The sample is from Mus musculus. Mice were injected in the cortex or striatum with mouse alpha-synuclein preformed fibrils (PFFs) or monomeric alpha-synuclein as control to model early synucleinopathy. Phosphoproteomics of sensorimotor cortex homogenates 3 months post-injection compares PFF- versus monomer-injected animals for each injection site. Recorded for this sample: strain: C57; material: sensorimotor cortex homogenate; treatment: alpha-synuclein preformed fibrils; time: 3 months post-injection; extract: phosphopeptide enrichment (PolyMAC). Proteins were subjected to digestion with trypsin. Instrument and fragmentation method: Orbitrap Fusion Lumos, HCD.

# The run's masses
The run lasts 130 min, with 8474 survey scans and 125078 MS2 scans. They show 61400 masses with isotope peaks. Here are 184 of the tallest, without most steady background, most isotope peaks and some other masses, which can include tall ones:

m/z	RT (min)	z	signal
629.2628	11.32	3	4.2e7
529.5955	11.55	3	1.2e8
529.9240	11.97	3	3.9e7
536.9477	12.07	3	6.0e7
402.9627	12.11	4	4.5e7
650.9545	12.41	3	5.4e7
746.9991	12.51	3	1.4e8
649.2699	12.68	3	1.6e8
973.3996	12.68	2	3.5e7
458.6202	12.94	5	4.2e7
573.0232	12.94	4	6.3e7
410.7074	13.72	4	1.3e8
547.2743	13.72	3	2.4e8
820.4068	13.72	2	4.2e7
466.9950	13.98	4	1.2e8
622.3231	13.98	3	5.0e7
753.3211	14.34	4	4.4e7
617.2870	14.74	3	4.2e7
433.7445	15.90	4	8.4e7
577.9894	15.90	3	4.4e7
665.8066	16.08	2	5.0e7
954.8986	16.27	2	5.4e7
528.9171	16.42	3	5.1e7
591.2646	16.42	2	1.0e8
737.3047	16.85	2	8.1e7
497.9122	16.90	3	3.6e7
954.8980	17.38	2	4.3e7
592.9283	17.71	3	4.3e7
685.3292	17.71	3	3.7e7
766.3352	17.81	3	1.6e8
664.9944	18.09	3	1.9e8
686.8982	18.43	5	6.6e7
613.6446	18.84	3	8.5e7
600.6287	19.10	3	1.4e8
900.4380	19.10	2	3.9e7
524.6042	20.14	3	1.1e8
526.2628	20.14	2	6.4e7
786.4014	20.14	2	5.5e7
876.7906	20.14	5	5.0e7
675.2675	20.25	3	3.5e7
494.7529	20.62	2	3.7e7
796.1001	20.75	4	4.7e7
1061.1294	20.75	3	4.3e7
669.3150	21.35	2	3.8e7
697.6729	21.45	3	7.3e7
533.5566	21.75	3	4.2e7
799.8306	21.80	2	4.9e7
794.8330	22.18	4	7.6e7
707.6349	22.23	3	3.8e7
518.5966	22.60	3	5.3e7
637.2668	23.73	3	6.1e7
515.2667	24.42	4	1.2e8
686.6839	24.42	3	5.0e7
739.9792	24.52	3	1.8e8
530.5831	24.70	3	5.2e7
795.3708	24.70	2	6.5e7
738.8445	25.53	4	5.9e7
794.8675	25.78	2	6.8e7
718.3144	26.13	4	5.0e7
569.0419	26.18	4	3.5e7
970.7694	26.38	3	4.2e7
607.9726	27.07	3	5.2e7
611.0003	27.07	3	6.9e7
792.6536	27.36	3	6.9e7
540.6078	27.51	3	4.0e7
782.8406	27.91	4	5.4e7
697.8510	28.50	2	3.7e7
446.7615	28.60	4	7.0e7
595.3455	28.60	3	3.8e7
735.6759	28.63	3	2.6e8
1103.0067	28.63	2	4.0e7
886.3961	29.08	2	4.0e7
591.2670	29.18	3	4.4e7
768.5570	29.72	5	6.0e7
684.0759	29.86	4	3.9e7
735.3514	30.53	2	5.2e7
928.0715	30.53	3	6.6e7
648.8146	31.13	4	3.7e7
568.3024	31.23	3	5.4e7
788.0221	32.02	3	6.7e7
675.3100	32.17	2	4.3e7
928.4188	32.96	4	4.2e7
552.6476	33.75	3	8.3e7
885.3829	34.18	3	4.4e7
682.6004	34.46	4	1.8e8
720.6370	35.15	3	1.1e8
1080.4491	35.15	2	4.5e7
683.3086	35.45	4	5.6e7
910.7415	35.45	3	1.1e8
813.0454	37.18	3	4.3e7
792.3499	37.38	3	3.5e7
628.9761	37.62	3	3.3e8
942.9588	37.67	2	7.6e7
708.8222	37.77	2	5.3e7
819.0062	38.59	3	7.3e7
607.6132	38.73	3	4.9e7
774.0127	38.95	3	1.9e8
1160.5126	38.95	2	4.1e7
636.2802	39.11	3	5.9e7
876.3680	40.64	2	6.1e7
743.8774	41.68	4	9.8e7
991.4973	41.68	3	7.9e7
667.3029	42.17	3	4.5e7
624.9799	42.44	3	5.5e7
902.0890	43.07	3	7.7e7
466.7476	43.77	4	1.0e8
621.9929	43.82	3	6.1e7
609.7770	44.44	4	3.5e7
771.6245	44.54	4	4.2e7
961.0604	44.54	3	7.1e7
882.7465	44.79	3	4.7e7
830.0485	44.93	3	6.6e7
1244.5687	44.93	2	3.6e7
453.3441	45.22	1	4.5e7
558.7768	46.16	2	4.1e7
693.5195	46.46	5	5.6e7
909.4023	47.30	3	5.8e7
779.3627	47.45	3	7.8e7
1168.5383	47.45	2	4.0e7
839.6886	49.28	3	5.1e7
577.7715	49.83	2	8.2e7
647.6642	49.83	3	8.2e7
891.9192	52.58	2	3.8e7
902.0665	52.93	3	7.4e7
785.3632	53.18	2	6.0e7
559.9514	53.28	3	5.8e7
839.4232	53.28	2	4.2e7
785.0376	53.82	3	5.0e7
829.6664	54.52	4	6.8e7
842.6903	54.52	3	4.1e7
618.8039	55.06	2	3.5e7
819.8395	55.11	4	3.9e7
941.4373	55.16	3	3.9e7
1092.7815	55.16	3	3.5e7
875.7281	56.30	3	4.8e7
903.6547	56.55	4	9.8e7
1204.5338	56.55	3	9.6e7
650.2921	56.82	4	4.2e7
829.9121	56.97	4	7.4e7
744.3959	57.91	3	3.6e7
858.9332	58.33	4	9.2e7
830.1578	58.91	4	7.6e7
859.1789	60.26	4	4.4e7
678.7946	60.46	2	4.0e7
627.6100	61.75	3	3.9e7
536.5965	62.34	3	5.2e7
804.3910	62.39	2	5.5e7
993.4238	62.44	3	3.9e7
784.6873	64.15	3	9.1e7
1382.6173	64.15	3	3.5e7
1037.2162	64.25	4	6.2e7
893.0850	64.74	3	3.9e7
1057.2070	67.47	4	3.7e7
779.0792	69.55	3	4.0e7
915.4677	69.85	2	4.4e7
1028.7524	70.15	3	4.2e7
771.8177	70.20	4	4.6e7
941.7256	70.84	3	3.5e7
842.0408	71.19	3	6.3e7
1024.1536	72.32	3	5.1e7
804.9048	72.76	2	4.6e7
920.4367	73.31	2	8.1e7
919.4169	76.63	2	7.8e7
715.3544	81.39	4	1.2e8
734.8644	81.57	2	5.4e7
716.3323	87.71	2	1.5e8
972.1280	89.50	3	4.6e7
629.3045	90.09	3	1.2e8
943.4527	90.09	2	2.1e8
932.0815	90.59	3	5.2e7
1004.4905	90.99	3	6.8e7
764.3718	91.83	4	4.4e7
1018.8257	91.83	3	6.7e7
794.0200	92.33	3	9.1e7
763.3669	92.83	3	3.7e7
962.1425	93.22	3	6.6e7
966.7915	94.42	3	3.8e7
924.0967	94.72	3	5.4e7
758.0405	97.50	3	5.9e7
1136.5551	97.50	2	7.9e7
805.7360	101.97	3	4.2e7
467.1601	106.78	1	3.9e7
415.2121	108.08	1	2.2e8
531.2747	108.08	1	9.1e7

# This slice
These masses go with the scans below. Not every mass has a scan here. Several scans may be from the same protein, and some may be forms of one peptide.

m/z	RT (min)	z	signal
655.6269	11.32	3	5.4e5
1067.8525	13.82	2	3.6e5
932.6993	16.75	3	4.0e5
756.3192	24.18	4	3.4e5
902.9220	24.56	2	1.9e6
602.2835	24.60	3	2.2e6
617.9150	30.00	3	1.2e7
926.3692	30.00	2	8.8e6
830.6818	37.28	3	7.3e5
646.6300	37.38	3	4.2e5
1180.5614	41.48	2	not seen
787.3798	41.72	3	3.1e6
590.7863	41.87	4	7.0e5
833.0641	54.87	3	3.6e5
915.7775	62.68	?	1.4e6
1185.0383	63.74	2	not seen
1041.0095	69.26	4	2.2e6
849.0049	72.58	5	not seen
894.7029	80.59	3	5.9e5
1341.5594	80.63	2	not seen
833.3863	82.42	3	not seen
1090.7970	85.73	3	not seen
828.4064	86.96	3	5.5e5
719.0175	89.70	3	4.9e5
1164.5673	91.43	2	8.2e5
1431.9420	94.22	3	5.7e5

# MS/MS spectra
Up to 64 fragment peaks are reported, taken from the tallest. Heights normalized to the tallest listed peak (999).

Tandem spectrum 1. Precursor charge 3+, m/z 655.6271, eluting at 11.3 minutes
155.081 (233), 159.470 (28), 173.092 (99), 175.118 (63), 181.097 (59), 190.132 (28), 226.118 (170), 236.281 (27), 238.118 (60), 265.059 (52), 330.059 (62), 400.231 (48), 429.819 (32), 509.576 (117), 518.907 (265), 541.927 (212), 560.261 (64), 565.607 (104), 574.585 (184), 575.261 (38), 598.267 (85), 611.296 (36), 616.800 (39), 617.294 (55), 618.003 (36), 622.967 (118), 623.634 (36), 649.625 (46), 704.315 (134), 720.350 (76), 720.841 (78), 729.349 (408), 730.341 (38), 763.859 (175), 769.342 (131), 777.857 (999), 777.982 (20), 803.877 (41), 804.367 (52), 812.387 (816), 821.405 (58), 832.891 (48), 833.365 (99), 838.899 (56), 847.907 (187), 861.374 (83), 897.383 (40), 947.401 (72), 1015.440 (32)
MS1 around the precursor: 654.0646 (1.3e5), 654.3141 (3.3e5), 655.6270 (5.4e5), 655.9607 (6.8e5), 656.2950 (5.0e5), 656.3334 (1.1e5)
Interpreted peaks:
- y1+ +R, 175.118
- y4+ +GPA, 400.231
- y5+ +C(cam), 560.261
- y7+ +GS, 704.315
- y8+ +E, 833.365
- y9+ +N, 947.401
- y13++, 729.349
- y15++ +PS(ph), 861.374
- y15+++, 574.585
- y16+++ +A, 598.267
- b2+ +AT, 173.092
- y13-H2O++, 720.350
- y13-NH3++, 720.841
- y14-H3PO4++, 763.859
- y15-H3PO4++, 812.387
- y16-H3PO4++, 847.907
- b2-H2O+, 155.081
- b3-H2O+, 226.118
- parent-H3PO4+++, 622.967
- parent-H2O+++, 649.625
- internal-PS(ph), 265.059
Matches:
1) ATAPS(ph)PERKNEGSC(cam)GPAR (confidence 0.99)

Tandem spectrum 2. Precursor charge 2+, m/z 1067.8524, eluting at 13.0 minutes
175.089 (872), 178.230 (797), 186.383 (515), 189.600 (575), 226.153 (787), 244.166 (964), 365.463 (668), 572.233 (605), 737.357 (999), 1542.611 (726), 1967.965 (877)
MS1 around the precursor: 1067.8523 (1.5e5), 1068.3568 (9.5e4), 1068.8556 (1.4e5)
Interpreted peaks:
- y2+ +PK, 244.166
- y6+, 737.357
- y2-H2O+, 226.153
- a2+, 175.089
Matches:
1) AMGDEESGDS(ph)DGS(ph)PKTS(ph)PK (confidence 0.40)
2) AMGDEES(ph)GDSDGS(ph)PKTS(ph)PK (confidence 0.10)
3) anything else (confidence 0.50)
Same sequence; the site is what is uncertain.

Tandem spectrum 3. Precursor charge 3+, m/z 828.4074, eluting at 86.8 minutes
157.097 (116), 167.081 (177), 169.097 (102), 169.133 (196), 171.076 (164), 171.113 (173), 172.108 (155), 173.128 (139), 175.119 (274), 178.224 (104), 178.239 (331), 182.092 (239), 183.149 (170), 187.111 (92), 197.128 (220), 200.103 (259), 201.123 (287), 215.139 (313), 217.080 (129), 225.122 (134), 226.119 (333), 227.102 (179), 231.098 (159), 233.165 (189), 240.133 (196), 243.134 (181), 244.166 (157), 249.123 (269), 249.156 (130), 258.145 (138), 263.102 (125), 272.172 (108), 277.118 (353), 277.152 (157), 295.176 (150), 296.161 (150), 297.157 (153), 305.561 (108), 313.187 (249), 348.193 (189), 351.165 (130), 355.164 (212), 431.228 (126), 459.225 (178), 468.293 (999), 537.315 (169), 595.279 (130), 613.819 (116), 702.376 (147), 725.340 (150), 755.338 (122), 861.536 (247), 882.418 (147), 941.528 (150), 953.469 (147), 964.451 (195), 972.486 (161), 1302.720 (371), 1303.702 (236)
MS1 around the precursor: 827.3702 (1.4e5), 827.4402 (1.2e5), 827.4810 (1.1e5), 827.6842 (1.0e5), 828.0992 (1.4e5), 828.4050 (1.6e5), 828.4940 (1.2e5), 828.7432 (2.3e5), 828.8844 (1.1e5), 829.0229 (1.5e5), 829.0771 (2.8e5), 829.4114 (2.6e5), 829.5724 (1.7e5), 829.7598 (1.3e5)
Interpreted peaks:
- y1+ +R, 175.119
- y4+ +PPV, 468.293
- y15++, 882.418
- b2+ +QA, 200.103
- b3+ +L, 313.187
- y5-H3PO4+, 537.315
- y8-H3PO4+, 861.536
- y12-H3PO4+, 1302.720
- b2-H2O+, 182.092
- b3-H2O+, 295.176
- b3-NH3+, 296.161
- b4-NH3+, 459.225
- b8-H2O+, 964.451
- a2+, 172.108
- internal-ALY, 348.193
- internal-PQE, 355.164
Matches:
1) QALYLMFDTPQESPVKS(ph)PPVR (confidence 0.90)

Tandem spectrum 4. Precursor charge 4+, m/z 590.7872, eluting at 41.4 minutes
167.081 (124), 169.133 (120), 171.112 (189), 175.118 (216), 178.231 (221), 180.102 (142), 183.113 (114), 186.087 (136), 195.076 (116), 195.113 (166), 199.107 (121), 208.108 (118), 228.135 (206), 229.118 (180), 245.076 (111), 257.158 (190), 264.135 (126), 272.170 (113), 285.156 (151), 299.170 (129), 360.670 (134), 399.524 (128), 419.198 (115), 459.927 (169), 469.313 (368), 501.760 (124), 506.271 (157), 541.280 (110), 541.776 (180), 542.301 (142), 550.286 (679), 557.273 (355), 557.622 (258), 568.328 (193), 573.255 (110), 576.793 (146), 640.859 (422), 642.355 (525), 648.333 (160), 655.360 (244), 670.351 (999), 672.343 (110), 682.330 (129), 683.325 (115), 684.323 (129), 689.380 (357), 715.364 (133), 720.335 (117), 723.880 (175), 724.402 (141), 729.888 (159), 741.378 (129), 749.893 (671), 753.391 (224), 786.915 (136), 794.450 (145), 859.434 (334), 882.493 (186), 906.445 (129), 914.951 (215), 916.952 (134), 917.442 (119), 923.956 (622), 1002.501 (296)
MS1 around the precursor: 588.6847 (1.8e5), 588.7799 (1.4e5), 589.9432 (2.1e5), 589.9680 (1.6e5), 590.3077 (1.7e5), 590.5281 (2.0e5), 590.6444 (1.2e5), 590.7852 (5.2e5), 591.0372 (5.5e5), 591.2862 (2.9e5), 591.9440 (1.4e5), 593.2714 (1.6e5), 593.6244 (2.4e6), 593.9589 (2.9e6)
Interpreted peaks:
- y5+, 568.328
- y6+ +S, 655.360
- y8+ +NL, 882.493
- y12++, 640.859
- y13++ +P, 689.380
- y13+++, 459.927
- y17++, 917.442
- b2+ +LG, 171.112
- b3+ +G, 228.135
- b4+ +A, 299.170
- y14-H3PO4++, 723.880
Matches:
1) LGGAVEDSSS(ph)PPSTLNLSGAHRK (confidence 0.45)
2) LGGAVEDS(ph)SSPPSTLNLSGAHRK (confidence 0.25)
3) LGGAVEDSS(ph)SPPSTLNLSGAHRK (confidence 0.20)
Same sequence; the site is what is uncertain.

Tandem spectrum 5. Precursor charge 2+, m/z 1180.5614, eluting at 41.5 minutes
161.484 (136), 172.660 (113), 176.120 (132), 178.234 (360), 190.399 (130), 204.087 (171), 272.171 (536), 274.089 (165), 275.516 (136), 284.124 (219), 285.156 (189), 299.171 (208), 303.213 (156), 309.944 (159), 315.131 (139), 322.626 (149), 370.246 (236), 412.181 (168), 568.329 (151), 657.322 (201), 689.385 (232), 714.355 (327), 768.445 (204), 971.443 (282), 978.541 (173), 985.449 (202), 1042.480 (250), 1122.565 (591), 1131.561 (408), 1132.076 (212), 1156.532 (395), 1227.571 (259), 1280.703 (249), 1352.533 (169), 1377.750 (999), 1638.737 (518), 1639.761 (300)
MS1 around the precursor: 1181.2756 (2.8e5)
Interpreted peaks:
- y2+ +RK, 303.213
- y5+ +GAH, 568.329
- y7+ +LS, 768.445
- y12+, 1280.703
- y13+ +P, 1377.750
- y13++, 689.385
- b4+, 299.171
- y9-NH3+, 978.541
- parent-H3PO4++, 1131.561
- internal-GGAV, 285.156
Matches:
1) LGGAVEDSSS(ph)PPSTLNLSGAHRK (confidence 0.75)
2) LGGAVEDS(ph)SSPPSTLNLSGAHRK (confidence 0.15)
3) anything else (confidence 0.10)
Same sequence; the site is what is uncertain.

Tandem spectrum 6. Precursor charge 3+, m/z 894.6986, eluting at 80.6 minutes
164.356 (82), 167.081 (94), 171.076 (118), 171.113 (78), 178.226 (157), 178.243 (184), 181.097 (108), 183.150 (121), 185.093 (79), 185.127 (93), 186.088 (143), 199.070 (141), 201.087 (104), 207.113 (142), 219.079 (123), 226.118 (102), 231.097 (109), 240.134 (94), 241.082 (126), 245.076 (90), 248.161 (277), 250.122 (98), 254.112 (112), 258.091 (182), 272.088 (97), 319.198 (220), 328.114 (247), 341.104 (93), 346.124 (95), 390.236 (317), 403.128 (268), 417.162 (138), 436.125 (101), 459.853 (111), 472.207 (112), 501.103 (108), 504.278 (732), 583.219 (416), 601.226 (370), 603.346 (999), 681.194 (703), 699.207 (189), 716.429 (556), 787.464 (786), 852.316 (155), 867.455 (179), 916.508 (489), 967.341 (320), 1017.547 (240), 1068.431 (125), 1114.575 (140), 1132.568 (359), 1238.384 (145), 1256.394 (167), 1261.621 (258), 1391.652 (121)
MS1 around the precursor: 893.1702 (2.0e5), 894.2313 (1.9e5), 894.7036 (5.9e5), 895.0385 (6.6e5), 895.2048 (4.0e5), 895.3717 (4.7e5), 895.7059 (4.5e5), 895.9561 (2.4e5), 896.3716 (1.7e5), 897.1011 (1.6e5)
Interpreted peaks:
- y2+ +TK, 248.161
- y3+ +A, 319.198
- y4+ +A, 390.236
- y5+ +N, 504.278
- y6+ +V, 603.346
- y7+ +L, 716.429
- y8+ +A, 787.464
- y9+ +E, 916.508
- y10+ +T, 1017.547
- y11+ +D, 1132.568
- y12+ +E, 1261.621
- b2+ +MS, 219.079
- b4+ +DS(ph), 501.103
- b6+ +PT, 699.207
- y11-H2O+, 1114.575
- y13-NH3+, 1391.652
- b4-H3PO4+, 403.128
- b6-H3PO4+, 601.226
- b6-H2O+, 681.194
- b12-H2O+, 1256.394
- internal-AL, 185.127
- internal-NA, 186.088
- internal-EA, 201.087
- internal-TE, 231.097
- internal-ED, 245.076
- internal-PC(cam), 258.091
- internal-EDT-H2O, 328.114
- internal-EDT, 346.124
- internal-DTEA, 417.162
Matches:
1) MSDS(ph)PTPC(cam)SGSSFEDTEALVNAATK (confidence 0.85)
2) anything else (confidence 0.15)

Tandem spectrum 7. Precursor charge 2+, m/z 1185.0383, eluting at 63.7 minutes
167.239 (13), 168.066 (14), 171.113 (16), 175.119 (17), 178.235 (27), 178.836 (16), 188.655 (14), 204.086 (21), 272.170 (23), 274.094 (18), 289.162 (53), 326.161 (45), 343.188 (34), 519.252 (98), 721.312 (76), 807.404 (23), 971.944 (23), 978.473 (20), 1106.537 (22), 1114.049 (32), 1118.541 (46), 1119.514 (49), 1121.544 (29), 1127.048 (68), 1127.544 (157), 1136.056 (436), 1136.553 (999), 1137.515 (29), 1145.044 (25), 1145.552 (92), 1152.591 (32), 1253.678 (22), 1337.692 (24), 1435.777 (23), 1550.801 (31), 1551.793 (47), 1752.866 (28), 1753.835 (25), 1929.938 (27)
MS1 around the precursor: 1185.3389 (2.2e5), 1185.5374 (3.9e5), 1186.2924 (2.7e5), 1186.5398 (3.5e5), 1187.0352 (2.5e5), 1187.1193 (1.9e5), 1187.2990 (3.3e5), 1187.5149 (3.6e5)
Interpreted peaks:
- y1+ +R, 175.119
- y2+ +N, 289.162
- y4+ +TE, 519.252
- y6+ +SD, 721.312
- b2+ +WR, 343.188
- b2-NH3+, 326.161
- b13-H3PO4+, 1435.777
- b14-H3PO4+, 1550.801
- b16-H3PO4+, 1752.866
- parent-H3PO4++, 1136.056
- parent-H3PO4++ isotope, 1136.553
- b14-H3PO4+ isotope, 1551.793
Matches:
1) WRPS(ph)IGVQVETISDSDTENR (confidence 0.40)
2) WRPSIGVQVETIS(ph)DSDTENR (confidence 0.40)
3) WRPSIGVQVET(ph)ISDSDTENR (confidence 0.05)
Same sequence; the site is what is uncertain.

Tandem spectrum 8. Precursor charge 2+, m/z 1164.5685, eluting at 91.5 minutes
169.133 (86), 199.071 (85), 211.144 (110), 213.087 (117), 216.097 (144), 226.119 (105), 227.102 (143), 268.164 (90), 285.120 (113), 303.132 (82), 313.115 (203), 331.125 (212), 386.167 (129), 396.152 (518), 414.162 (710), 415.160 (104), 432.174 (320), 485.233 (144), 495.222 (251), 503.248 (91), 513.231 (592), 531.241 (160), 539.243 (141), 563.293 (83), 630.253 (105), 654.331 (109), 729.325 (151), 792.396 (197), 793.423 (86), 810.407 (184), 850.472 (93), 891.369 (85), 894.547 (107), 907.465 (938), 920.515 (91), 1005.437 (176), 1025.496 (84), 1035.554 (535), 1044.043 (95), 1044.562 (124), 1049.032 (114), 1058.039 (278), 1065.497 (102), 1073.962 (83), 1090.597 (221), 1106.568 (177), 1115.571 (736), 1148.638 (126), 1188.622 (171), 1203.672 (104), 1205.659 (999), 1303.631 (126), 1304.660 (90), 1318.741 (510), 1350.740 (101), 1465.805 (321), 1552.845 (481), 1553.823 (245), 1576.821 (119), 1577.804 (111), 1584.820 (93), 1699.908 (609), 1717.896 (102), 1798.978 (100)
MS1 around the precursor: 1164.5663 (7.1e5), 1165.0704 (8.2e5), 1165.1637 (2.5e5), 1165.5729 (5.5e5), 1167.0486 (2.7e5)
Interpreted peaks:
- y9+, 1005.437
- y12+ +GLK, 1303.631
- b3+ +ESN, 331.125
- b4+ +T, 432.174
- b5+ +V, 531.241
- b9+, 1025.496
- y2-H2O+, 227.102
- y8-H3PO4+, 810.407
- y8-NH3+, 891.369
- y9-H3PO4+, 907.465
- y10-H3PO4+, 1035.554
- y11-H3PO4+, 1148.638
- y12-H3PO4+, 1205.659
- y13-H3PO4+, 1318.741
- y14-H3PO4+, 1465.805
- y15-H3PO4+, 1552.845
- y16-H3PO4+, 1699.908
- y16-H3PO4++, 850.472
- y17-H3PO4+, 1798.978
- b2-H2O+, 199.071
- b3-H2O+, 313.115
- b4-H2O+, 414.162
- b5-H2O+, 513.231
- b10-NH3+, 1065.497
- b20-H3PO4++, 1058.039
- a3+, 303.132
- a5+, 503.248
- parent-H3PO4++, 1115.571
- internal-NT, 216.097
Matches:
1) ESNTVFSFLGLKPRPAS(ph)TAEP (confidence 0.60)
2) ESNTVFSFLGLKPRPAST(ph)AEP (confidence 0.40)
Same sequence; the site is what is uncertain.

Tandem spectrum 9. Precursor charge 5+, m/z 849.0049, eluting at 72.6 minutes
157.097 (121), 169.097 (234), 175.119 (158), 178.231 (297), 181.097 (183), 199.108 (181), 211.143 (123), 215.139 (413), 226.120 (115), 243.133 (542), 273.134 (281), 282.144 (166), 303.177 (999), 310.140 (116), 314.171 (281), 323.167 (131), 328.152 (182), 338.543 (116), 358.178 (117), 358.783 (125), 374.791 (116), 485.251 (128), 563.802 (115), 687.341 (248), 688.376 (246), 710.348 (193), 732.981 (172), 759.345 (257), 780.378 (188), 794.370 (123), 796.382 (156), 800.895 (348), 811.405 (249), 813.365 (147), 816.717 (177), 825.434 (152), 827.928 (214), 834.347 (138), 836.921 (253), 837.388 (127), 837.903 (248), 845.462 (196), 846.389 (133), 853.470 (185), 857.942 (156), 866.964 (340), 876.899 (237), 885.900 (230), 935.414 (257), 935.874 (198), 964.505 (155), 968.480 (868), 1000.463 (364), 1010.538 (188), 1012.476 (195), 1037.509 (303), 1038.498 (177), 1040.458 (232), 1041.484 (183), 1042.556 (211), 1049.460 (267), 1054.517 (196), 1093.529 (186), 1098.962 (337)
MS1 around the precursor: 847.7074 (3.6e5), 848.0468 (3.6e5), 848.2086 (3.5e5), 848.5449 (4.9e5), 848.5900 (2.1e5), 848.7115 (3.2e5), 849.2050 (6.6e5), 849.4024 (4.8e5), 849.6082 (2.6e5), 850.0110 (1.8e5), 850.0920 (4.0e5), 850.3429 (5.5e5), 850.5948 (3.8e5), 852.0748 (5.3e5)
Interpreted peaks:
- y1+ +R, 175.119
- y2+ +Q, 303.177
- y6+, 687.341
- y9+ +PPS, 968.480
- y13++, 759.345
- b2+ +LE, 243.133
- b3+ +A, 314.171
- y10-H3PO4+, 1037.509
- y13-H3PO4++, 710.348
- y16-H3PO4++, 885.900
- y19-H3PO4++, 1049.460
- a2+, 215.139
- internal-PPS, 282.144
- internal-PTE-H2O, 310.140
- internal-PTE, 328.152
- internal-PPY, 358.178
Matches:
1) LEAPPSPSLGSGLGSKPLPPYPTEPSS(ph)PERS(ph)PPSPATDQR (confidence 0.60)
2) LEAPPSPSLGSGLGSKPLPPYPTEPS(ph)SPERS(ph)PPSPATDQR (confidence 0.15)
3) anything else (confidence 0.25)
Same sequence; the site is what is uncertain.

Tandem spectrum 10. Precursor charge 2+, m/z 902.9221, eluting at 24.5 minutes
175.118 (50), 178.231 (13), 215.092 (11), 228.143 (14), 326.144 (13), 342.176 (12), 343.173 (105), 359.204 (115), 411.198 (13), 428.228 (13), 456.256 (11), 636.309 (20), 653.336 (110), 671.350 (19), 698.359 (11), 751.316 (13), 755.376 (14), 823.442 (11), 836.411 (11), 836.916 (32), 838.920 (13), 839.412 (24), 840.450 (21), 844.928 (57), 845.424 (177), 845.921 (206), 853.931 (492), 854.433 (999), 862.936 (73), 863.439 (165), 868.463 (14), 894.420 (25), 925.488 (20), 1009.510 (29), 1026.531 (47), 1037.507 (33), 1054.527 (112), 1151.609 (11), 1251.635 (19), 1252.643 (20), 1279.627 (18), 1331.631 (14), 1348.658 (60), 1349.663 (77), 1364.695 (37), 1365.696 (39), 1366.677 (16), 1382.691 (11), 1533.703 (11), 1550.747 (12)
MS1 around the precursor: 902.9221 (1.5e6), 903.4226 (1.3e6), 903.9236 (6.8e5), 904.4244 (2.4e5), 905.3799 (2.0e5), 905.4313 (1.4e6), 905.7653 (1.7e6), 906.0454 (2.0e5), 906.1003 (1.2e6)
Interpreted peaks:
- y1+ +R, 175.118
- y3+ +PS, 359.204
- y6+ +PQS(ph), 751.316
- b2+ +RA, 228.143
- b3+ +D, 343.173
- b4+ +L, 456.256
- b6+ +NQ, 698.359
- b7+ +G, 755.376
- b8+ +I, 868.463
- b9+ +G, 925.488
- b10+ +E, 1054.527
- b12+ +PQ, 1279.627
- y3-NH3+, 342.176
- y4-H3PO4+, 428.228
- y6-H3PO4+, 653.336
- y8-H3PO4+, 839.412
- y10-H3PO4+, 1009.510
- y13-H3PO4+, 1364.695
- y15-H3PO4+, 1550.747
- b3-NH3+, 326.144
- b10-NH3+, 1037.507
- b13-H3PO4+, 1348.658
- a10+, 1026.531
- parent-H3PO4++, 853.931
- parent-NH3++, 894.420
- parent-H3PO4++ isotope, 854.433
- b13-H3PO4+ isotope, 1349.663
- y13-H3PO4+ isotope, 1365.696
Matches:
1) RADLNQGIGEPQS(ph)PSR (confidence 0.98)

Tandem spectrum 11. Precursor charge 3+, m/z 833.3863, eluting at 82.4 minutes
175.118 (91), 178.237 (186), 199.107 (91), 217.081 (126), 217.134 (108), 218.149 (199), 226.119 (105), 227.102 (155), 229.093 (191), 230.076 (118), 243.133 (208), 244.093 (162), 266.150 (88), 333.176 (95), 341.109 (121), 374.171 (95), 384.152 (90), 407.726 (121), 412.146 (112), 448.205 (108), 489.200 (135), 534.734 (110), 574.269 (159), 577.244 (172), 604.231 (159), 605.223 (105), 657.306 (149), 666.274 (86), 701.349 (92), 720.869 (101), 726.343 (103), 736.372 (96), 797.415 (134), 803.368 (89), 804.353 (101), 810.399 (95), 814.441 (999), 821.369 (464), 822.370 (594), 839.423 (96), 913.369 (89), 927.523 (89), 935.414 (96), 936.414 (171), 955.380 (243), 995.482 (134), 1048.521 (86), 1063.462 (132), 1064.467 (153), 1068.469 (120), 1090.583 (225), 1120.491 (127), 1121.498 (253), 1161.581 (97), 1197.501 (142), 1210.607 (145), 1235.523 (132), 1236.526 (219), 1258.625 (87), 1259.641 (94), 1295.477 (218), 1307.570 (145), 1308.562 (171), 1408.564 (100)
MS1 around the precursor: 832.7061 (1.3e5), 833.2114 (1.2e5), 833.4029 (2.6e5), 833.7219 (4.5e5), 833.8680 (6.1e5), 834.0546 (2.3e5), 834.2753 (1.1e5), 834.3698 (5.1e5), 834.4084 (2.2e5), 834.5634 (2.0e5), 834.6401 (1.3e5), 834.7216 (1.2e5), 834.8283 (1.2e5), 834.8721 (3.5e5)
Interpreted peaks:
- y7+, 814.441
- y7++, 407.726
- y8+ +I, 927.523
- y9+ +Y, 1090.583
- b12+, 1295.477
- b13+ +I, 1408.564
- y7-NH3+, 797.415
- b10-H3PO4+, 955.380
- b11-H3PO4+, 1068.469
- b11-H3PO4++, 534.734
- b12-H3PO4+, 1197.501
Matches:
1) HS(ph)SATESADSIEIYIPEAQTRL (confidence 0.30)
2) HSS(ph)ATESADSIEIYIPEAQTRL (confidence 0.20)
3) HSSATES(ph)ADSIEIYIPEAQTRL (confidence 0.15)
4) HSSAT(ph)ESADSIEIYIPEAQTRL (confidence 0.15)
5) anything else (confidence 0.20)
Same sequence; the site is what is uncertain.

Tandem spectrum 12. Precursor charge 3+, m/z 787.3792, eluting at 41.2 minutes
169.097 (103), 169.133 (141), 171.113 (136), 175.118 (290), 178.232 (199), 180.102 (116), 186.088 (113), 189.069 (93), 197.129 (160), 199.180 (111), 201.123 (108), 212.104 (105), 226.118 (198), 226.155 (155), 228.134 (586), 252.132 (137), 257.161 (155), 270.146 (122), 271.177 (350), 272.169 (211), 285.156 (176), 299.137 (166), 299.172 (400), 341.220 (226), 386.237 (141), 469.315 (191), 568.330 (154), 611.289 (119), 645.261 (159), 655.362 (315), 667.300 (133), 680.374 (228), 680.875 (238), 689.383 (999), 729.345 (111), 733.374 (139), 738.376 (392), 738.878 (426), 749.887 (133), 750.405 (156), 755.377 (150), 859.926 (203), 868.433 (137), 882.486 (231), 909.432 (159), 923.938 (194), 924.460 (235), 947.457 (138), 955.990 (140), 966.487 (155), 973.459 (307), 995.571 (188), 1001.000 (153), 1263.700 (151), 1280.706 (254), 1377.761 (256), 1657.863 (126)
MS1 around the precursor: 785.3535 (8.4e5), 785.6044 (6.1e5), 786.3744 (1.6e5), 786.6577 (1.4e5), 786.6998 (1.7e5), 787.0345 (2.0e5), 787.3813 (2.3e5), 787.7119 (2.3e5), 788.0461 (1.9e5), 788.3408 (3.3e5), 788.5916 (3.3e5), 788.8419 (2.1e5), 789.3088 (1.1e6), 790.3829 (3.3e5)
Interpreted peaks:
- y5+, 568.330
- y6+ +S, 655.362
- y8+ +NL, 882.486
- y9+ +L, 995.571
- y12+ +PST, 1280.706
- y13+ +P, 1377.761
- y13++, 689.383
- b2+ +LG, 171.113
- b3+ +G, 228.134
- b4+ +A, 299.172
- b8+, 729.345
- y13-H2O++, 680.374
- y13-NH3++, 680.875
- y17-H3PO4++, 868.433
- a4+, 271.177
- internal-GGA, 186.088
- internal-GGAV, 285.156
- internal-LNL, 341.220
Matches:
1) LGGAVEDSSS(ph)PPSTLNLSGAHRK (confidence 0.80)
2) LGGAVEDSS(ph)SPPSTLNLSGAHRK (confidence 0.10)
3) LGGAVEDS(ph)SSPPSTLNLSGAHRK (confidence 0.05)
Same sequence; the site is what is uncertain.

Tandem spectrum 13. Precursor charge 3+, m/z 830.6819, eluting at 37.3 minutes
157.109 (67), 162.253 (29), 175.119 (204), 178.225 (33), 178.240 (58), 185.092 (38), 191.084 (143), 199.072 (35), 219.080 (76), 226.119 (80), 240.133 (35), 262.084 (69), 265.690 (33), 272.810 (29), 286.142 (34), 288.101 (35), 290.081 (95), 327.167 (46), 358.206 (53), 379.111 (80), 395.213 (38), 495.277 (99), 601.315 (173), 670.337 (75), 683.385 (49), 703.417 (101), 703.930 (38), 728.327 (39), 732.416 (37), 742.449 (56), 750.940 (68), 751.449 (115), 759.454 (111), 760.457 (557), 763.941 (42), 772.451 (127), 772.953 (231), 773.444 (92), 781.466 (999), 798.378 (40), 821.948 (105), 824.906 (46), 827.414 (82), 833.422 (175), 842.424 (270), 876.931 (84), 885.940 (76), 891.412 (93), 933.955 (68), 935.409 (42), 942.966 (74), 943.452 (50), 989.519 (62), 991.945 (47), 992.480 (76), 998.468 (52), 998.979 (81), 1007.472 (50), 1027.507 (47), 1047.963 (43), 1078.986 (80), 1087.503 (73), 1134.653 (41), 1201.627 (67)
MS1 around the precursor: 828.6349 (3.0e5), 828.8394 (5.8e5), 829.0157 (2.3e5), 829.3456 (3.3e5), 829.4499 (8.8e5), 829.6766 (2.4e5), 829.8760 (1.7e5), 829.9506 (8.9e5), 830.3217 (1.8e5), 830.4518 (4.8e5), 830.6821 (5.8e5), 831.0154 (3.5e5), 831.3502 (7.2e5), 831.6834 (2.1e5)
Interpreted peaks:
- y1+ +R, 175.119
- y6++, 395.213
- y8+ +LS, 989.519
- y8++, 495.277
- y10+ +PD, 1201.627
- y10++, 601.315
- y12++ +SS(ph), 728.327
- y15++ +PQT, 891.412
- y17++ +NS, 991.945
- b2+ +SM, 219.080
- b3+ +C(cam), 379.111
- y1-H2O+, 157.109
- y15-H3PO4++, 842.424
- y16-H3PO4++, 885.940
- y17-H3PO4++, 942.966
- y18-H3PO4++, 1007.472
- y18-NH3++, 1047.963
- y19-H3PO4++, 1087.503
- a2+, 191.084
- internal-PQT, 327.167
Matches:
1) SMC(cam)ENSPQTSS(ph)PDLSSEELRR (confidence 0.80)
2) SMC(cam)ENSPQTS(ph)SPDLSSEELRR (confidence 0.20)
Same sequence; the site is what is uncertain.

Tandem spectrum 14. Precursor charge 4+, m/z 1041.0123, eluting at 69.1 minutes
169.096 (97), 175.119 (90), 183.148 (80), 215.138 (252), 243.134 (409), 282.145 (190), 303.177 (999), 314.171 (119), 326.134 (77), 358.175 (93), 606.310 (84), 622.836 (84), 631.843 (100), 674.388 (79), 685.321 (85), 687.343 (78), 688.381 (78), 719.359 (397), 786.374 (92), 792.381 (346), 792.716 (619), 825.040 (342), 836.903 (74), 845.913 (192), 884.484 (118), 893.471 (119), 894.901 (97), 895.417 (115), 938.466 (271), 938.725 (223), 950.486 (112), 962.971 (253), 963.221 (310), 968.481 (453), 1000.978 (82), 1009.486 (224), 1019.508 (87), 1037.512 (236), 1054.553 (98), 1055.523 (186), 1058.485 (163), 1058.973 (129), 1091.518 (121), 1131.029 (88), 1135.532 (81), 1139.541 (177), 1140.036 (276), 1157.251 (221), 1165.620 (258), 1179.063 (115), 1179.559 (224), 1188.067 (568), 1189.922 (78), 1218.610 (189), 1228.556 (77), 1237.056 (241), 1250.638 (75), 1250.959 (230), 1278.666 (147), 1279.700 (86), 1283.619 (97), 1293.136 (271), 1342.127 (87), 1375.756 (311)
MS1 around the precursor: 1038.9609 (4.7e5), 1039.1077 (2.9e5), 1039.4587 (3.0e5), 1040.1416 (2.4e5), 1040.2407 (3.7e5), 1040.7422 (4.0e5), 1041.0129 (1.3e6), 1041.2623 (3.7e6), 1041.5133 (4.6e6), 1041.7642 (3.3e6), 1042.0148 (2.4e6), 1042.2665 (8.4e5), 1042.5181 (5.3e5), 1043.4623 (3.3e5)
Interpreted peaks:
- y1+ +R, 175.119
- y2+ +Q, 303.177
- y6+, 687.343
- y9+ +PPS, 968.481
- y10+ +S, 1055.523
- y11++ +R, 606.310
- y13++ +PE, 719.359
- y16++ +PSS(ph), 894.901
- y22++, 1237.056
- y22+++, 825.040
- y24++ +PL, 1342.127
- b2+ +LE, 243.134
- b3+ +A, 314.171
- y10-H2O+, 1037.512
- y16-H3PO4++, 845.913
- y19-H3PO4++, 1009.486
- y21-H3PO4++, 1139.541
- y22-H3PO4++, 1188.067
- y22-NH3++, 1228.556
- y24-H3PO4++, 1293.136
- b19-H2O++, 884.484
- a2+, 215.138
- internal-AP, 169.096
- internal-PPS, 282.145
- internal-PPY, 358.175
- internal-PPYPTE, 685.321
- y21-H3PO4++ isotope, 1140.036
Matches:
1) LEAPPSPSLGSGLGSKPLPPYPTEPSS(ph)PERSPPSPATDQR (confidence 0.65)
2) LEAPPSPSLGSGLGSKPLPPYPTEPS(ph)SPERSPPSPATDQR (confidence 0.25)
Same sequence; the site is what is uncertain.

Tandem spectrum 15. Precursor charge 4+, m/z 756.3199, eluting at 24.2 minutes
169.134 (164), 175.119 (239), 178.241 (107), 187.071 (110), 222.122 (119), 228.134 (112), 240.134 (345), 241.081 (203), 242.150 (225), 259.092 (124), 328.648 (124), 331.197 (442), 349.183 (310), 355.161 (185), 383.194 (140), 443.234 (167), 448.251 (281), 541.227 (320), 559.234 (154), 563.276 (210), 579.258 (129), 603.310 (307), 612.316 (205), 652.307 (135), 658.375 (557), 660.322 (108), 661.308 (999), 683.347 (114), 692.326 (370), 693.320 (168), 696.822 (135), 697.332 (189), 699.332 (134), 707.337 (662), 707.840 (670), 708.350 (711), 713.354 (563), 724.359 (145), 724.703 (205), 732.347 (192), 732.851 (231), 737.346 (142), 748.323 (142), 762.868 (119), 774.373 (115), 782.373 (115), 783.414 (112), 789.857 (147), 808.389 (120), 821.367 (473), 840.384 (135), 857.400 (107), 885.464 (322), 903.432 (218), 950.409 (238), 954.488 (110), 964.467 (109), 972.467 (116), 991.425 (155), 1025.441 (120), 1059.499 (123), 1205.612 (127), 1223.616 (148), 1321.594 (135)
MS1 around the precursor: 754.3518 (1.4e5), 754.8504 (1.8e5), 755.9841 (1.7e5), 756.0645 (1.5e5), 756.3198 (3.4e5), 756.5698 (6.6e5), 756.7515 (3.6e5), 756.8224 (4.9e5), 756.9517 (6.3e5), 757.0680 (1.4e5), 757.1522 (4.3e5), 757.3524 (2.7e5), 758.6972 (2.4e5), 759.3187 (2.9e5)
Interpreted peaks:
- y1+ +R, 175.119
- y3+ +SS, 349.183
- y4+ +V, 448.251
- y5+ +D, 563.276
- y6+ +E, 692.326
- y7+ +E, 821.367
- y8+ +E, 950.409
- b2+ +IQ, 242.150
Matches:
1) IQQQAGTVPHSQEEDS(ph)QEEEEDVSSR (confidence 0.35)
2) IQQQAGTVPHS(ph)QEEDSQEEEEDVSSR (confidence 0.30)
3) IQQQAGT(ph)VPHSQEEDSQEEEEDVSSR (confidence 0.25)
Same sequence; the site is what is uncertain.

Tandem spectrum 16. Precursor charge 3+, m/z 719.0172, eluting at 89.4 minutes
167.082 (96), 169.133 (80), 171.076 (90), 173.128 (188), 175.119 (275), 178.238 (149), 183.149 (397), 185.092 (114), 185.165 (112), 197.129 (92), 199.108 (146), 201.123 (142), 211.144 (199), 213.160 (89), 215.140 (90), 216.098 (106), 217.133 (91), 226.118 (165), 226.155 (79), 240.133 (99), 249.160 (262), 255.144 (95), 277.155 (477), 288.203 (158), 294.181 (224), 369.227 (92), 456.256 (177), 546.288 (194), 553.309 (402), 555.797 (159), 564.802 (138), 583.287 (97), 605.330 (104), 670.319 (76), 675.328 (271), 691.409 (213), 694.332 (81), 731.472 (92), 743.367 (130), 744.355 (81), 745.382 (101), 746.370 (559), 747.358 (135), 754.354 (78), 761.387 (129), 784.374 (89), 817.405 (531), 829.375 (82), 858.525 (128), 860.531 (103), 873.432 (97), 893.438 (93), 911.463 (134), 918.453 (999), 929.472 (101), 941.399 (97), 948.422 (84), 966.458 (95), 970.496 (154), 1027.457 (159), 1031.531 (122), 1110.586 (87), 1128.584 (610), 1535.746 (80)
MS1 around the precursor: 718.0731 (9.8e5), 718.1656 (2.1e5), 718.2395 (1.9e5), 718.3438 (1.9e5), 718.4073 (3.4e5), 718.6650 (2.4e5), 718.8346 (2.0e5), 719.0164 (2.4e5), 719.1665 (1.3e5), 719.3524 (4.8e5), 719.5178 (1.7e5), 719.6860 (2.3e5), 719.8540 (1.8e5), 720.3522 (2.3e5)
Interpreted peaks:
- y1+ +R, 175.119
- y2+ +L, 288.203
- y4+ +EE, 546.288
- y5+ +E, 675.328
- y6+ +A, 746.370
- y7+ +A, 817.405
- y8+ +T, 918.453
- y9+ +L, 1031.531
- y10+ +P, 1128.584
- y10++, 564.802
- b2+ +YL, 277.155
- b5+ +LSQ, 605.330
- b9+, 1027.457
- y10-H2O+, 1110.586
- y10-H2O++, 555.797
- b7-H3PO4+, 761.387
- b9-H3PO4+, 929.472
- a2+, 249.160
- internal-LS-CO, 173.128
- internal-PL-CO, 183.149
- internal-LT-H2O, 197.129
- internal-LS, 201.123
- internal-PL, 211.144
- internal-LT, 215.140
- internal-SQ, 216.098
Matches:
1) YLLSQSS(ph)PAPLTAAEEELR (confidence 0.70)
2) YLLSQS(ph)SPAPLTAAEEELR (confidence 0.25)
Same sequence; the site is what is uncertain.

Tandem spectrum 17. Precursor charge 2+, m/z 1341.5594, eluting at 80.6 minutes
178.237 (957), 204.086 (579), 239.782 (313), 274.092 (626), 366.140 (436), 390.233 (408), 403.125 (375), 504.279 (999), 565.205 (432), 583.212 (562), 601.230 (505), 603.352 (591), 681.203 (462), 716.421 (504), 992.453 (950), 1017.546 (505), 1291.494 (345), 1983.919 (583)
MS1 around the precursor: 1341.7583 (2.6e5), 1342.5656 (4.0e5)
Same neutral mass as scan 6, in a different charge state and at about the same time. Recurring here: scan 6's y4+, y5+, y6+, y7+ and y10+.
Interpreted peaks:
- y4+, 390.233
- y5+ +N, 504.279
- y6+ +V, 603.352
- y7+ +L, 716.421
- y10+ +TEA, 1017.546
- y19+, 1983.919
- y19++, 992.453
- b4-H3PO4+, 403.125
- b6-H3PO4+, 601.230
- b6-H2O+, 681.203
Matches:
1) MSDS(ph)PTPC(cam)SGSSFEDTEALVNAATK (confidence 0.70)
2) MS(ph)DSPTPC(cam)SGSSFEDTEALVNAATK (confidence 0.15)
3) anything else (confidence 0.15)
Same sequence; the site is what is uncertain.

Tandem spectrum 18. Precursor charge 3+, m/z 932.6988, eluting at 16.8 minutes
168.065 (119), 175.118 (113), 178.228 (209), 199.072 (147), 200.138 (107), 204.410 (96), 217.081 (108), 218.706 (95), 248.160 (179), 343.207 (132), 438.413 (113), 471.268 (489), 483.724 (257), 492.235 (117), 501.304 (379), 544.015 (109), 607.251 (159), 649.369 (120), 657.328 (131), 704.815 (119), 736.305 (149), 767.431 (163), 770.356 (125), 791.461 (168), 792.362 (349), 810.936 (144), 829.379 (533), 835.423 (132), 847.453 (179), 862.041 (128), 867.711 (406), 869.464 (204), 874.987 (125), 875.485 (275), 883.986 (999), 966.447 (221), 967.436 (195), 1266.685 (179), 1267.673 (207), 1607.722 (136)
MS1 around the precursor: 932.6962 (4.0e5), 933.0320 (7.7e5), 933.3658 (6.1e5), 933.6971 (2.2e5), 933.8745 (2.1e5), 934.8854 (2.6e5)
Interpreted peaks:
- y1+ +R, 175.118
- y3+ +PA, 343.207
- y4+ +Q, 471.268
- y6+ +AD, 657.328
- y8+ +GD, 829.379
- y9+ +H, 966.447
- y9++, 483.724
- b5+, 649.369
- b7-H3PO4+, 847.453
Matches:
1) LHRIET(ph)DEES(ph)C(cam)DNAHGDADQPAR (confidence 0.90)

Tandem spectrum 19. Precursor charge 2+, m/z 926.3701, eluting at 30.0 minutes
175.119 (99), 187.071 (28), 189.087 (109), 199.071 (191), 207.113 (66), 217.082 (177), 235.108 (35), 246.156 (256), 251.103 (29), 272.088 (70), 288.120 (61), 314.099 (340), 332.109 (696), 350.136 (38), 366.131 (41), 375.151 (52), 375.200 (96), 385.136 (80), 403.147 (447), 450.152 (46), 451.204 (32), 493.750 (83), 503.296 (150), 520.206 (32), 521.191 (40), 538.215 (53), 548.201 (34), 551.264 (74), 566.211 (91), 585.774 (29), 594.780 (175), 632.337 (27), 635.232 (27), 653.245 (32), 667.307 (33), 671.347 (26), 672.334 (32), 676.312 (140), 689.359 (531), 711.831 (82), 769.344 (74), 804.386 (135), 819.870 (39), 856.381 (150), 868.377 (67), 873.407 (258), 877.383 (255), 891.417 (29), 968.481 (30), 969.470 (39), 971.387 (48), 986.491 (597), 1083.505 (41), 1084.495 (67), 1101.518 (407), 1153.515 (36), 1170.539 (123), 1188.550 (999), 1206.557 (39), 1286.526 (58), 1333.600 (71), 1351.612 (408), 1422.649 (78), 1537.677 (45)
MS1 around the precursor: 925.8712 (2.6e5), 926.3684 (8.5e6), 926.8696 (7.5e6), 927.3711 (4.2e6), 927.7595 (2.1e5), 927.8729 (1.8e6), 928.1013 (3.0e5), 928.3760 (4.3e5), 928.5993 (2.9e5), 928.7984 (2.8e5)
Interpreted peaks:
- y1+ +R, 175.119
- y2+ +A, 246.156
- y3+ +E, 375.200
- y4+ +K, 503.296
- y5+ +E, 632.337
- y6+ +G, 689.359
- y7+ +D, 804.386
- y8+ +S(ph), 971.387
- y11+ +SDL, 1286.526
- b2+ +DT, 217.082
- b3+ +D, 332.109
- b4+ +A, 403.147
- b5+ +Y, 566.211
- b6+ +S, 653.245
- y6-H2O+, 671.347
- y6-NH3+, 672.334
- y8-H3PO4+, 873.407
- y9-H3PO4+, 986.491
- y9-H3PO4++, 493.750
- y10-H3PO4+, 1101.518
- y10-H3PO4++, 551.264
- y11-H3PO4+, 1188.550
- y11-H3PO4++, 594.780
- y12-H3PO4+, 1351.612
- y12-H3PO4++, 676.312
- y13-H3PO4+, 1422.649
- y13-H3PO4++, 711.831
- y14-H3PO4+, 1537.677
- y14-H3PO4++, 769.344
- y15-H3PO4++, 819.870
- b2-H2O+, 199.071
- b3-H2O+, 314.099
- b4-H2O+, 385.136
- b5-H2O+, 548.201
- b6-H2O+, 635.232
- a2+, 189.087
- a4+, 375.151
- a5+, 538.215
- parent-H3PO4++, 877.383
- internal-DA, 187.071
- internal-AY-CO, 207.113
- internal-AY, 235.108
- internal-YS, 251.103
- internal-TDA, 288.120
- internal-DAY, 350.136
- internal-YSD, 366.131
Matches:
1) DTDAYSDLS(ph)DGEKEAR (confidence 0.99)

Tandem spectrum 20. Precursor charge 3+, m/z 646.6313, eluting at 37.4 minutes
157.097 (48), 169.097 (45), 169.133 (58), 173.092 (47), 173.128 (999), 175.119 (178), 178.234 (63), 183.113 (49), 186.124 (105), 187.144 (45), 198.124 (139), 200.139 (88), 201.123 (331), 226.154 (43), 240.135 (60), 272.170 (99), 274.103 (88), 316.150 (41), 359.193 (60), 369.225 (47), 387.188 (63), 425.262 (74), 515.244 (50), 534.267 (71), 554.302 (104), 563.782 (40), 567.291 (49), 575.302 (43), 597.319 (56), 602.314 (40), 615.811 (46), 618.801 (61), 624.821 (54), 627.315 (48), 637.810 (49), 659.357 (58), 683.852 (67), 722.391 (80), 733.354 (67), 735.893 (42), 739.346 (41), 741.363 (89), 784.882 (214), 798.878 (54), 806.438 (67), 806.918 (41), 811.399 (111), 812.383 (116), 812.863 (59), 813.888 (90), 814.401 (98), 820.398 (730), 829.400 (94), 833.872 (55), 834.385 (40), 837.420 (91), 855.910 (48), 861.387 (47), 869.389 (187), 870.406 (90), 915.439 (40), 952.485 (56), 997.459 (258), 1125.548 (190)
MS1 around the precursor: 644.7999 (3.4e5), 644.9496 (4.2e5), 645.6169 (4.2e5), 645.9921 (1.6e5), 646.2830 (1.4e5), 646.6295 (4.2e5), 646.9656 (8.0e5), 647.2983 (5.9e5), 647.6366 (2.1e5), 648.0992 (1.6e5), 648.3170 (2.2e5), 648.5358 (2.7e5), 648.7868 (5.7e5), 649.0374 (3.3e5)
Interpreted peaks:
- y1+ +R, 175.119
- y3+ +HL, 425.262
- y4+ +E, 554.302
- y13++, 833.872
- y14++ +A, 869.389
- b2+ +TV, 201.123
- b4+ +AS, 359.193
- y6-H3PO4+, 722.391
- y7-H3PO4+, 837.420
- y8-H3PO4+, 997.459
- y9-H3PO4+, 1125.548
- y11-H3PO4++, 683.852
- y12-H3PO4++, 741.363
- y13-H3PO4++, 784.882
- y14-H3PO4++, 820.398
- b2-H2O+, 183.113
- a2+, 173.128
- internal-ASD, 274.103
- internal-SDL, 316.150
- internal-ASDL, 387.188
Matches:
1) TVASDLQKC(cam)DS(ph)VEHLR (confidence 0.99)

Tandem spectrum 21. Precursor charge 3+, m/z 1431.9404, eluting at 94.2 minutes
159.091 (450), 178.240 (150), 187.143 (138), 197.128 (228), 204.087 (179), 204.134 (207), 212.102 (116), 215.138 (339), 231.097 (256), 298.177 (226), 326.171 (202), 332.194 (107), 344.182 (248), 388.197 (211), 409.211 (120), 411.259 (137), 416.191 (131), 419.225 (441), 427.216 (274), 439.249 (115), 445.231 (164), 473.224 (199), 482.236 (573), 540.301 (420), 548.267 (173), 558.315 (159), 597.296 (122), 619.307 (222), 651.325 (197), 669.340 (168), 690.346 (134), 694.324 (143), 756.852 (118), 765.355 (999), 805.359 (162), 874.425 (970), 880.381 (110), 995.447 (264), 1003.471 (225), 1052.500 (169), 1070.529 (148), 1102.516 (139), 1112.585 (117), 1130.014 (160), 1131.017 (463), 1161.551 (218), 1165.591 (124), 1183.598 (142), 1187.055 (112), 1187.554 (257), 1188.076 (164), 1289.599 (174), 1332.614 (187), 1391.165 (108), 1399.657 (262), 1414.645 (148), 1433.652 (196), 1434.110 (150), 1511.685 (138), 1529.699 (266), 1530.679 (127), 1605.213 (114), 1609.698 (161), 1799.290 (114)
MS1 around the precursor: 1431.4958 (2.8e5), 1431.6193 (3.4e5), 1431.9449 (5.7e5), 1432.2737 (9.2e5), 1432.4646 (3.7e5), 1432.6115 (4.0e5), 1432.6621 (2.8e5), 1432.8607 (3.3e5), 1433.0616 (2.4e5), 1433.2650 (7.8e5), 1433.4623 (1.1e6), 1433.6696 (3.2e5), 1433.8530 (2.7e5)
Interpreted peaks:
- y4+, 482.236
- y6+ +PD, 694.324
- y7+ +A, 765.355
- y8+ +D, 880.381
- y14+, 1511.685
- y22++, 1130.014
- b4+, 416.191
- b3-H2O+, 212.102
- a4+, 388.197
- W immonium, 159.091
Matches:
1) ATGWWS(ph)SDDNLDSDSGFLGGRPPGEPGGPFC(cam)LDAPDGSYR with an M+1 precursor (confidence 0.20)
2) ATGWWSSDDNLDS(ph)DSGFLGGRPPGEPGGPFC(cam)LDAPDGSYR with an M+1 precursor (confidence 0.15)
3) ATGWWSS(ph)DDNLDSDSGFLGGRPPGEPGGPFC(cam)LDAPDGSYR with an M+1 precursor (confidence 0.15)
4) ATGWWSSDDNLDSDS(ph)GFLGGRPPGEPGGPFC(cam)LDAPDGSYR with an M+1 precursor (confidence 0.10)
5) anything else (confidence 0.40)
Same sequence; the site is what is uncertain.

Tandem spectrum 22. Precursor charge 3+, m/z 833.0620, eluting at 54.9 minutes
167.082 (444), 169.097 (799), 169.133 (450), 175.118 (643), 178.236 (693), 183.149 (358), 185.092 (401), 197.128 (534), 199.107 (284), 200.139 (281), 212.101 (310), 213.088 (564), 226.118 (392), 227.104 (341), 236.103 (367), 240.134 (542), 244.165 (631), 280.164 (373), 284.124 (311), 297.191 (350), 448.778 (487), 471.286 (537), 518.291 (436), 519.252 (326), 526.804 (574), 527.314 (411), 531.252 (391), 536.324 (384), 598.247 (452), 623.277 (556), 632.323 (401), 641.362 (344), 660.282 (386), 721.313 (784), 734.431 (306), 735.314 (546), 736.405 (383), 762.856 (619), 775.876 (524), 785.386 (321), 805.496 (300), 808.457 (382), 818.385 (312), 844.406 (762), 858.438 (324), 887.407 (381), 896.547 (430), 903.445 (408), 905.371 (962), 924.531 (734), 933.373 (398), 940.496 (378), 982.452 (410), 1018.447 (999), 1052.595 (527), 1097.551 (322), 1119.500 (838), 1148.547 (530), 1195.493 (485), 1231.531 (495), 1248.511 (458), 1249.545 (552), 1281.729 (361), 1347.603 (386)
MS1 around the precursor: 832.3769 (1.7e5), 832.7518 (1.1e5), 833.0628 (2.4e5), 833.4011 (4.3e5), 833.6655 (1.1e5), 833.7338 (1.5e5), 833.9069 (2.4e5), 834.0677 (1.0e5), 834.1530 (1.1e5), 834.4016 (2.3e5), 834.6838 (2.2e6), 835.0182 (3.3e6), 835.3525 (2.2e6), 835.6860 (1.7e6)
Interpreted peaks:
- y1+ +R, 175.118
- y4+ +TEN, 519.252
- y6+ +SD, 721.313
- b3+ +KWR, 471.286
- b8+, 924.531
- b9+ +Q, 1052.595
- b9++, 526.804
- y8-H3PO4+, 905.371
- y9-H3PO4+, 1018.447
- y10-H3PO4+, 1119.500
- y11-H3PO4+, 1248.511
- y12-H3PO4+, 1347.603
- b7-NH3+, 808.457
- b9-NH3++, 518.291
- a8+, 896.547
Matches:
1) KWRPSIGVQVETIS(ph)DSDTENR (confidence 0.95)

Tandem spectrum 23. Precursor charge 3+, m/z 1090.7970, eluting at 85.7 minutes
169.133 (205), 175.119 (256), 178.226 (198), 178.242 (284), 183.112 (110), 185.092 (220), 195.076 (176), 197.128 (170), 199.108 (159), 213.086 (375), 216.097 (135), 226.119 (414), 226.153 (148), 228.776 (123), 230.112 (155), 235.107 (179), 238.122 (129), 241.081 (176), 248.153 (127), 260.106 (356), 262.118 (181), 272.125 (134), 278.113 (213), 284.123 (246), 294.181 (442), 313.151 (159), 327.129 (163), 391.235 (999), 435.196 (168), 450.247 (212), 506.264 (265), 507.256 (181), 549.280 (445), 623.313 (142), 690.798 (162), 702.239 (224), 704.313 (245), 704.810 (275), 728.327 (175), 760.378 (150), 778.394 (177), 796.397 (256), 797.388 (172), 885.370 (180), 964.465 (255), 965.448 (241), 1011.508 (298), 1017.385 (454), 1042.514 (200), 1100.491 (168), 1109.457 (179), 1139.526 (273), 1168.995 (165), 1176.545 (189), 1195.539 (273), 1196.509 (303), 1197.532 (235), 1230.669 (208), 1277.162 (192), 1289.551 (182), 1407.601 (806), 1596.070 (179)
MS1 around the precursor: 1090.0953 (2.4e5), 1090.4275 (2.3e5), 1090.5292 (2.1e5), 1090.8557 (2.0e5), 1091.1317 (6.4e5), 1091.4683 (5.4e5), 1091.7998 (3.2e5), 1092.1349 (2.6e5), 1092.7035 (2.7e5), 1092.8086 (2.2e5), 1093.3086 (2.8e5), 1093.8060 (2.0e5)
Interpreted peaks:
- y2+ +FK, 294.181
- y3+ +P, 391.235
- y4+ +D, 506.264
- y8+, 964.465
- y10+ +AC(cam), 1195.539
- y12+ +PD, 1407.601
- y12++, 704.313
- b2+ +MQ, 260.106
- b9+, 1109.457
- b7-H3PO4+, 796.397
- b9-H3PO4+, 1011.508
- internal-PDA, 284.123
- internal-PDAC(cam)EE, 702.239
- y12++ isotope, 704.810
Matches:
1) MQES(ph)PKLSQQSYNFDPDAC(cam)EESLDPFK (confidence 0.80)
2) MQESPKLS(ph)QQSYNFDPDAC(cam)EESLDPFK (confidence 0.05)
3) anything else (confidence 0.15)
Same sequence; the site is what is uncertain.

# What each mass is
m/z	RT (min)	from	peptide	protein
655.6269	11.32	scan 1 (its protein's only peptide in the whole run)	ATAPS(ph)PERKNEGSC(cam)GPAR	Stard7 (rests on one peptide)
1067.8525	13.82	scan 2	AMGDEESGDS(ph)DGS(ph)PKTS(ph)PK (only a guess)	Dlgap3, if the peptide is right
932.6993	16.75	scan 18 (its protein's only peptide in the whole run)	LHRIET(ph)DEES(ph)C(cam)DNAHGDADQPAR	Rsf1 (rests on one peptide)
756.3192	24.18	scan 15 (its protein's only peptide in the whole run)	IQQQAGTVPHSQEEDS(ph)QEEEEDVSSR (site uncertain)	Tmem51 (rests on one peptide)
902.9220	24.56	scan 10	RADLNQGIGEPQS(ph)PSR	Efhd2
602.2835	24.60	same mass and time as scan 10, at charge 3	RADLNQGIGEPQS(ph)PSR	Efhd2
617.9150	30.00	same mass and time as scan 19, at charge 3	DTDAYSDLS(ph)DGEKEAR	Fam131b
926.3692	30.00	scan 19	DTDAYSDLS(ph)DGEKEAR	Fam131b
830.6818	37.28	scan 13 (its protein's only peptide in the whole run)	SMC(cam)ENSPQTSS(ph)PDLSSEELRR (site uncertain)	Atxn3 (rests on one peptide)
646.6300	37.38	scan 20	TVASDLQKC(cam)DS(ph)VEHLR	Sh3bp5l
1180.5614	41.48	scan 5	LGGAVEDSSS(ph)PPSTLNLSGAHRK (site uncertain)	Atcay
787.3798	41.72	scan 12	LGGAVEDSSS(ph)PPSTLNLSGAHRK (site uncertain)	Atcay
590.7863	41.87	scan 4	LGGAVEDSSS(ph)PPSTLNLSGAHRK (site uncertain)	Atcay
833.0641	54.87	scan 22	KWRPSIGVQVETIS(ph)DSDTENR	Dlgap3
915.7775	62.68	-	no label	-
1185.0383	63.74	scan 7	WRPS(ph)IGVQVETISDSDTENR (site uncertain)	Dlgap3
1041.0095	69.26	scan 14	LEAPPSPSLGSGLGSKPLPPYPTEPSS(ph)PERSPPSPATDQR (site uncertain)	Carmil2
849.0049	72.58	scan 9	LEAPPSPSLGSGLGSKPLPPYPTEPSS(ph)PERS(ph)PPSPATDQR (uncertain)	Carmil2, if the peptide is right
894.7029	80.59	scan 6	MSDS(ph)PTPC(cam)SGSSFEDTEALVNAATK	Tacc2
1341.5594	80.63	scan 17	MSDS(ph)PTPC(cam)SGSSFEDTEALVNAATK (site uncertain)	Tacc2
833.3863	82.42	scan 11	HS(ph)SATESADSIEIYIPEAQTRL (only a guess)	Dlgap3, if the peptide is right
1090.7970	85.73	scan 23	MQES(ph)PKLSQQSYNFDPDAC(cam)EESLDPFK (site uncertain)	Tacc2
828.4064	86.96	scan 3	QALYLMFDTPQESPVKS(ph)PPVR	Tacc2
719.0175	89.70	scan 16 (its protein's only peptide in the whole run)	YLLSQSS(ph)PAPLTAAEEELR (site uncertain)	Twf1 (rests on one peptide)
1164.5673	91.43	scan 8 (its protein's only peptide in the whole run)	ESNTVFSFLGLKPRPAS(ph)TAEP (site uncertain)	Sh3bgrl2 (rests on one peptide)
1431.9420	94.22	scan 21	ATGWWS(ph)SDDNLDSDSGFLGGRPPGEPGGPFC(cam)LDAPDGSYR with an M+1 precursor (only a guess)	Dlgap3, if the peptide is right

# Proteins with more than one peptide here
- Scans 3, 6, 17 and 23: 3 peptides of Transforming acidic coiled-coil-containing protein 2 (Tacc2, Q9JJG0). These scans cover residues 549-575 and 747-792 of its 1149 residues.
- Scans 7 and 22: 2 peptides of Disks large-associated protein 3 (Dlgap3, Q6PFD5). These scans cover residues 628-648 of its 977 residues. Scans 2, 11 and 21 may belong here too.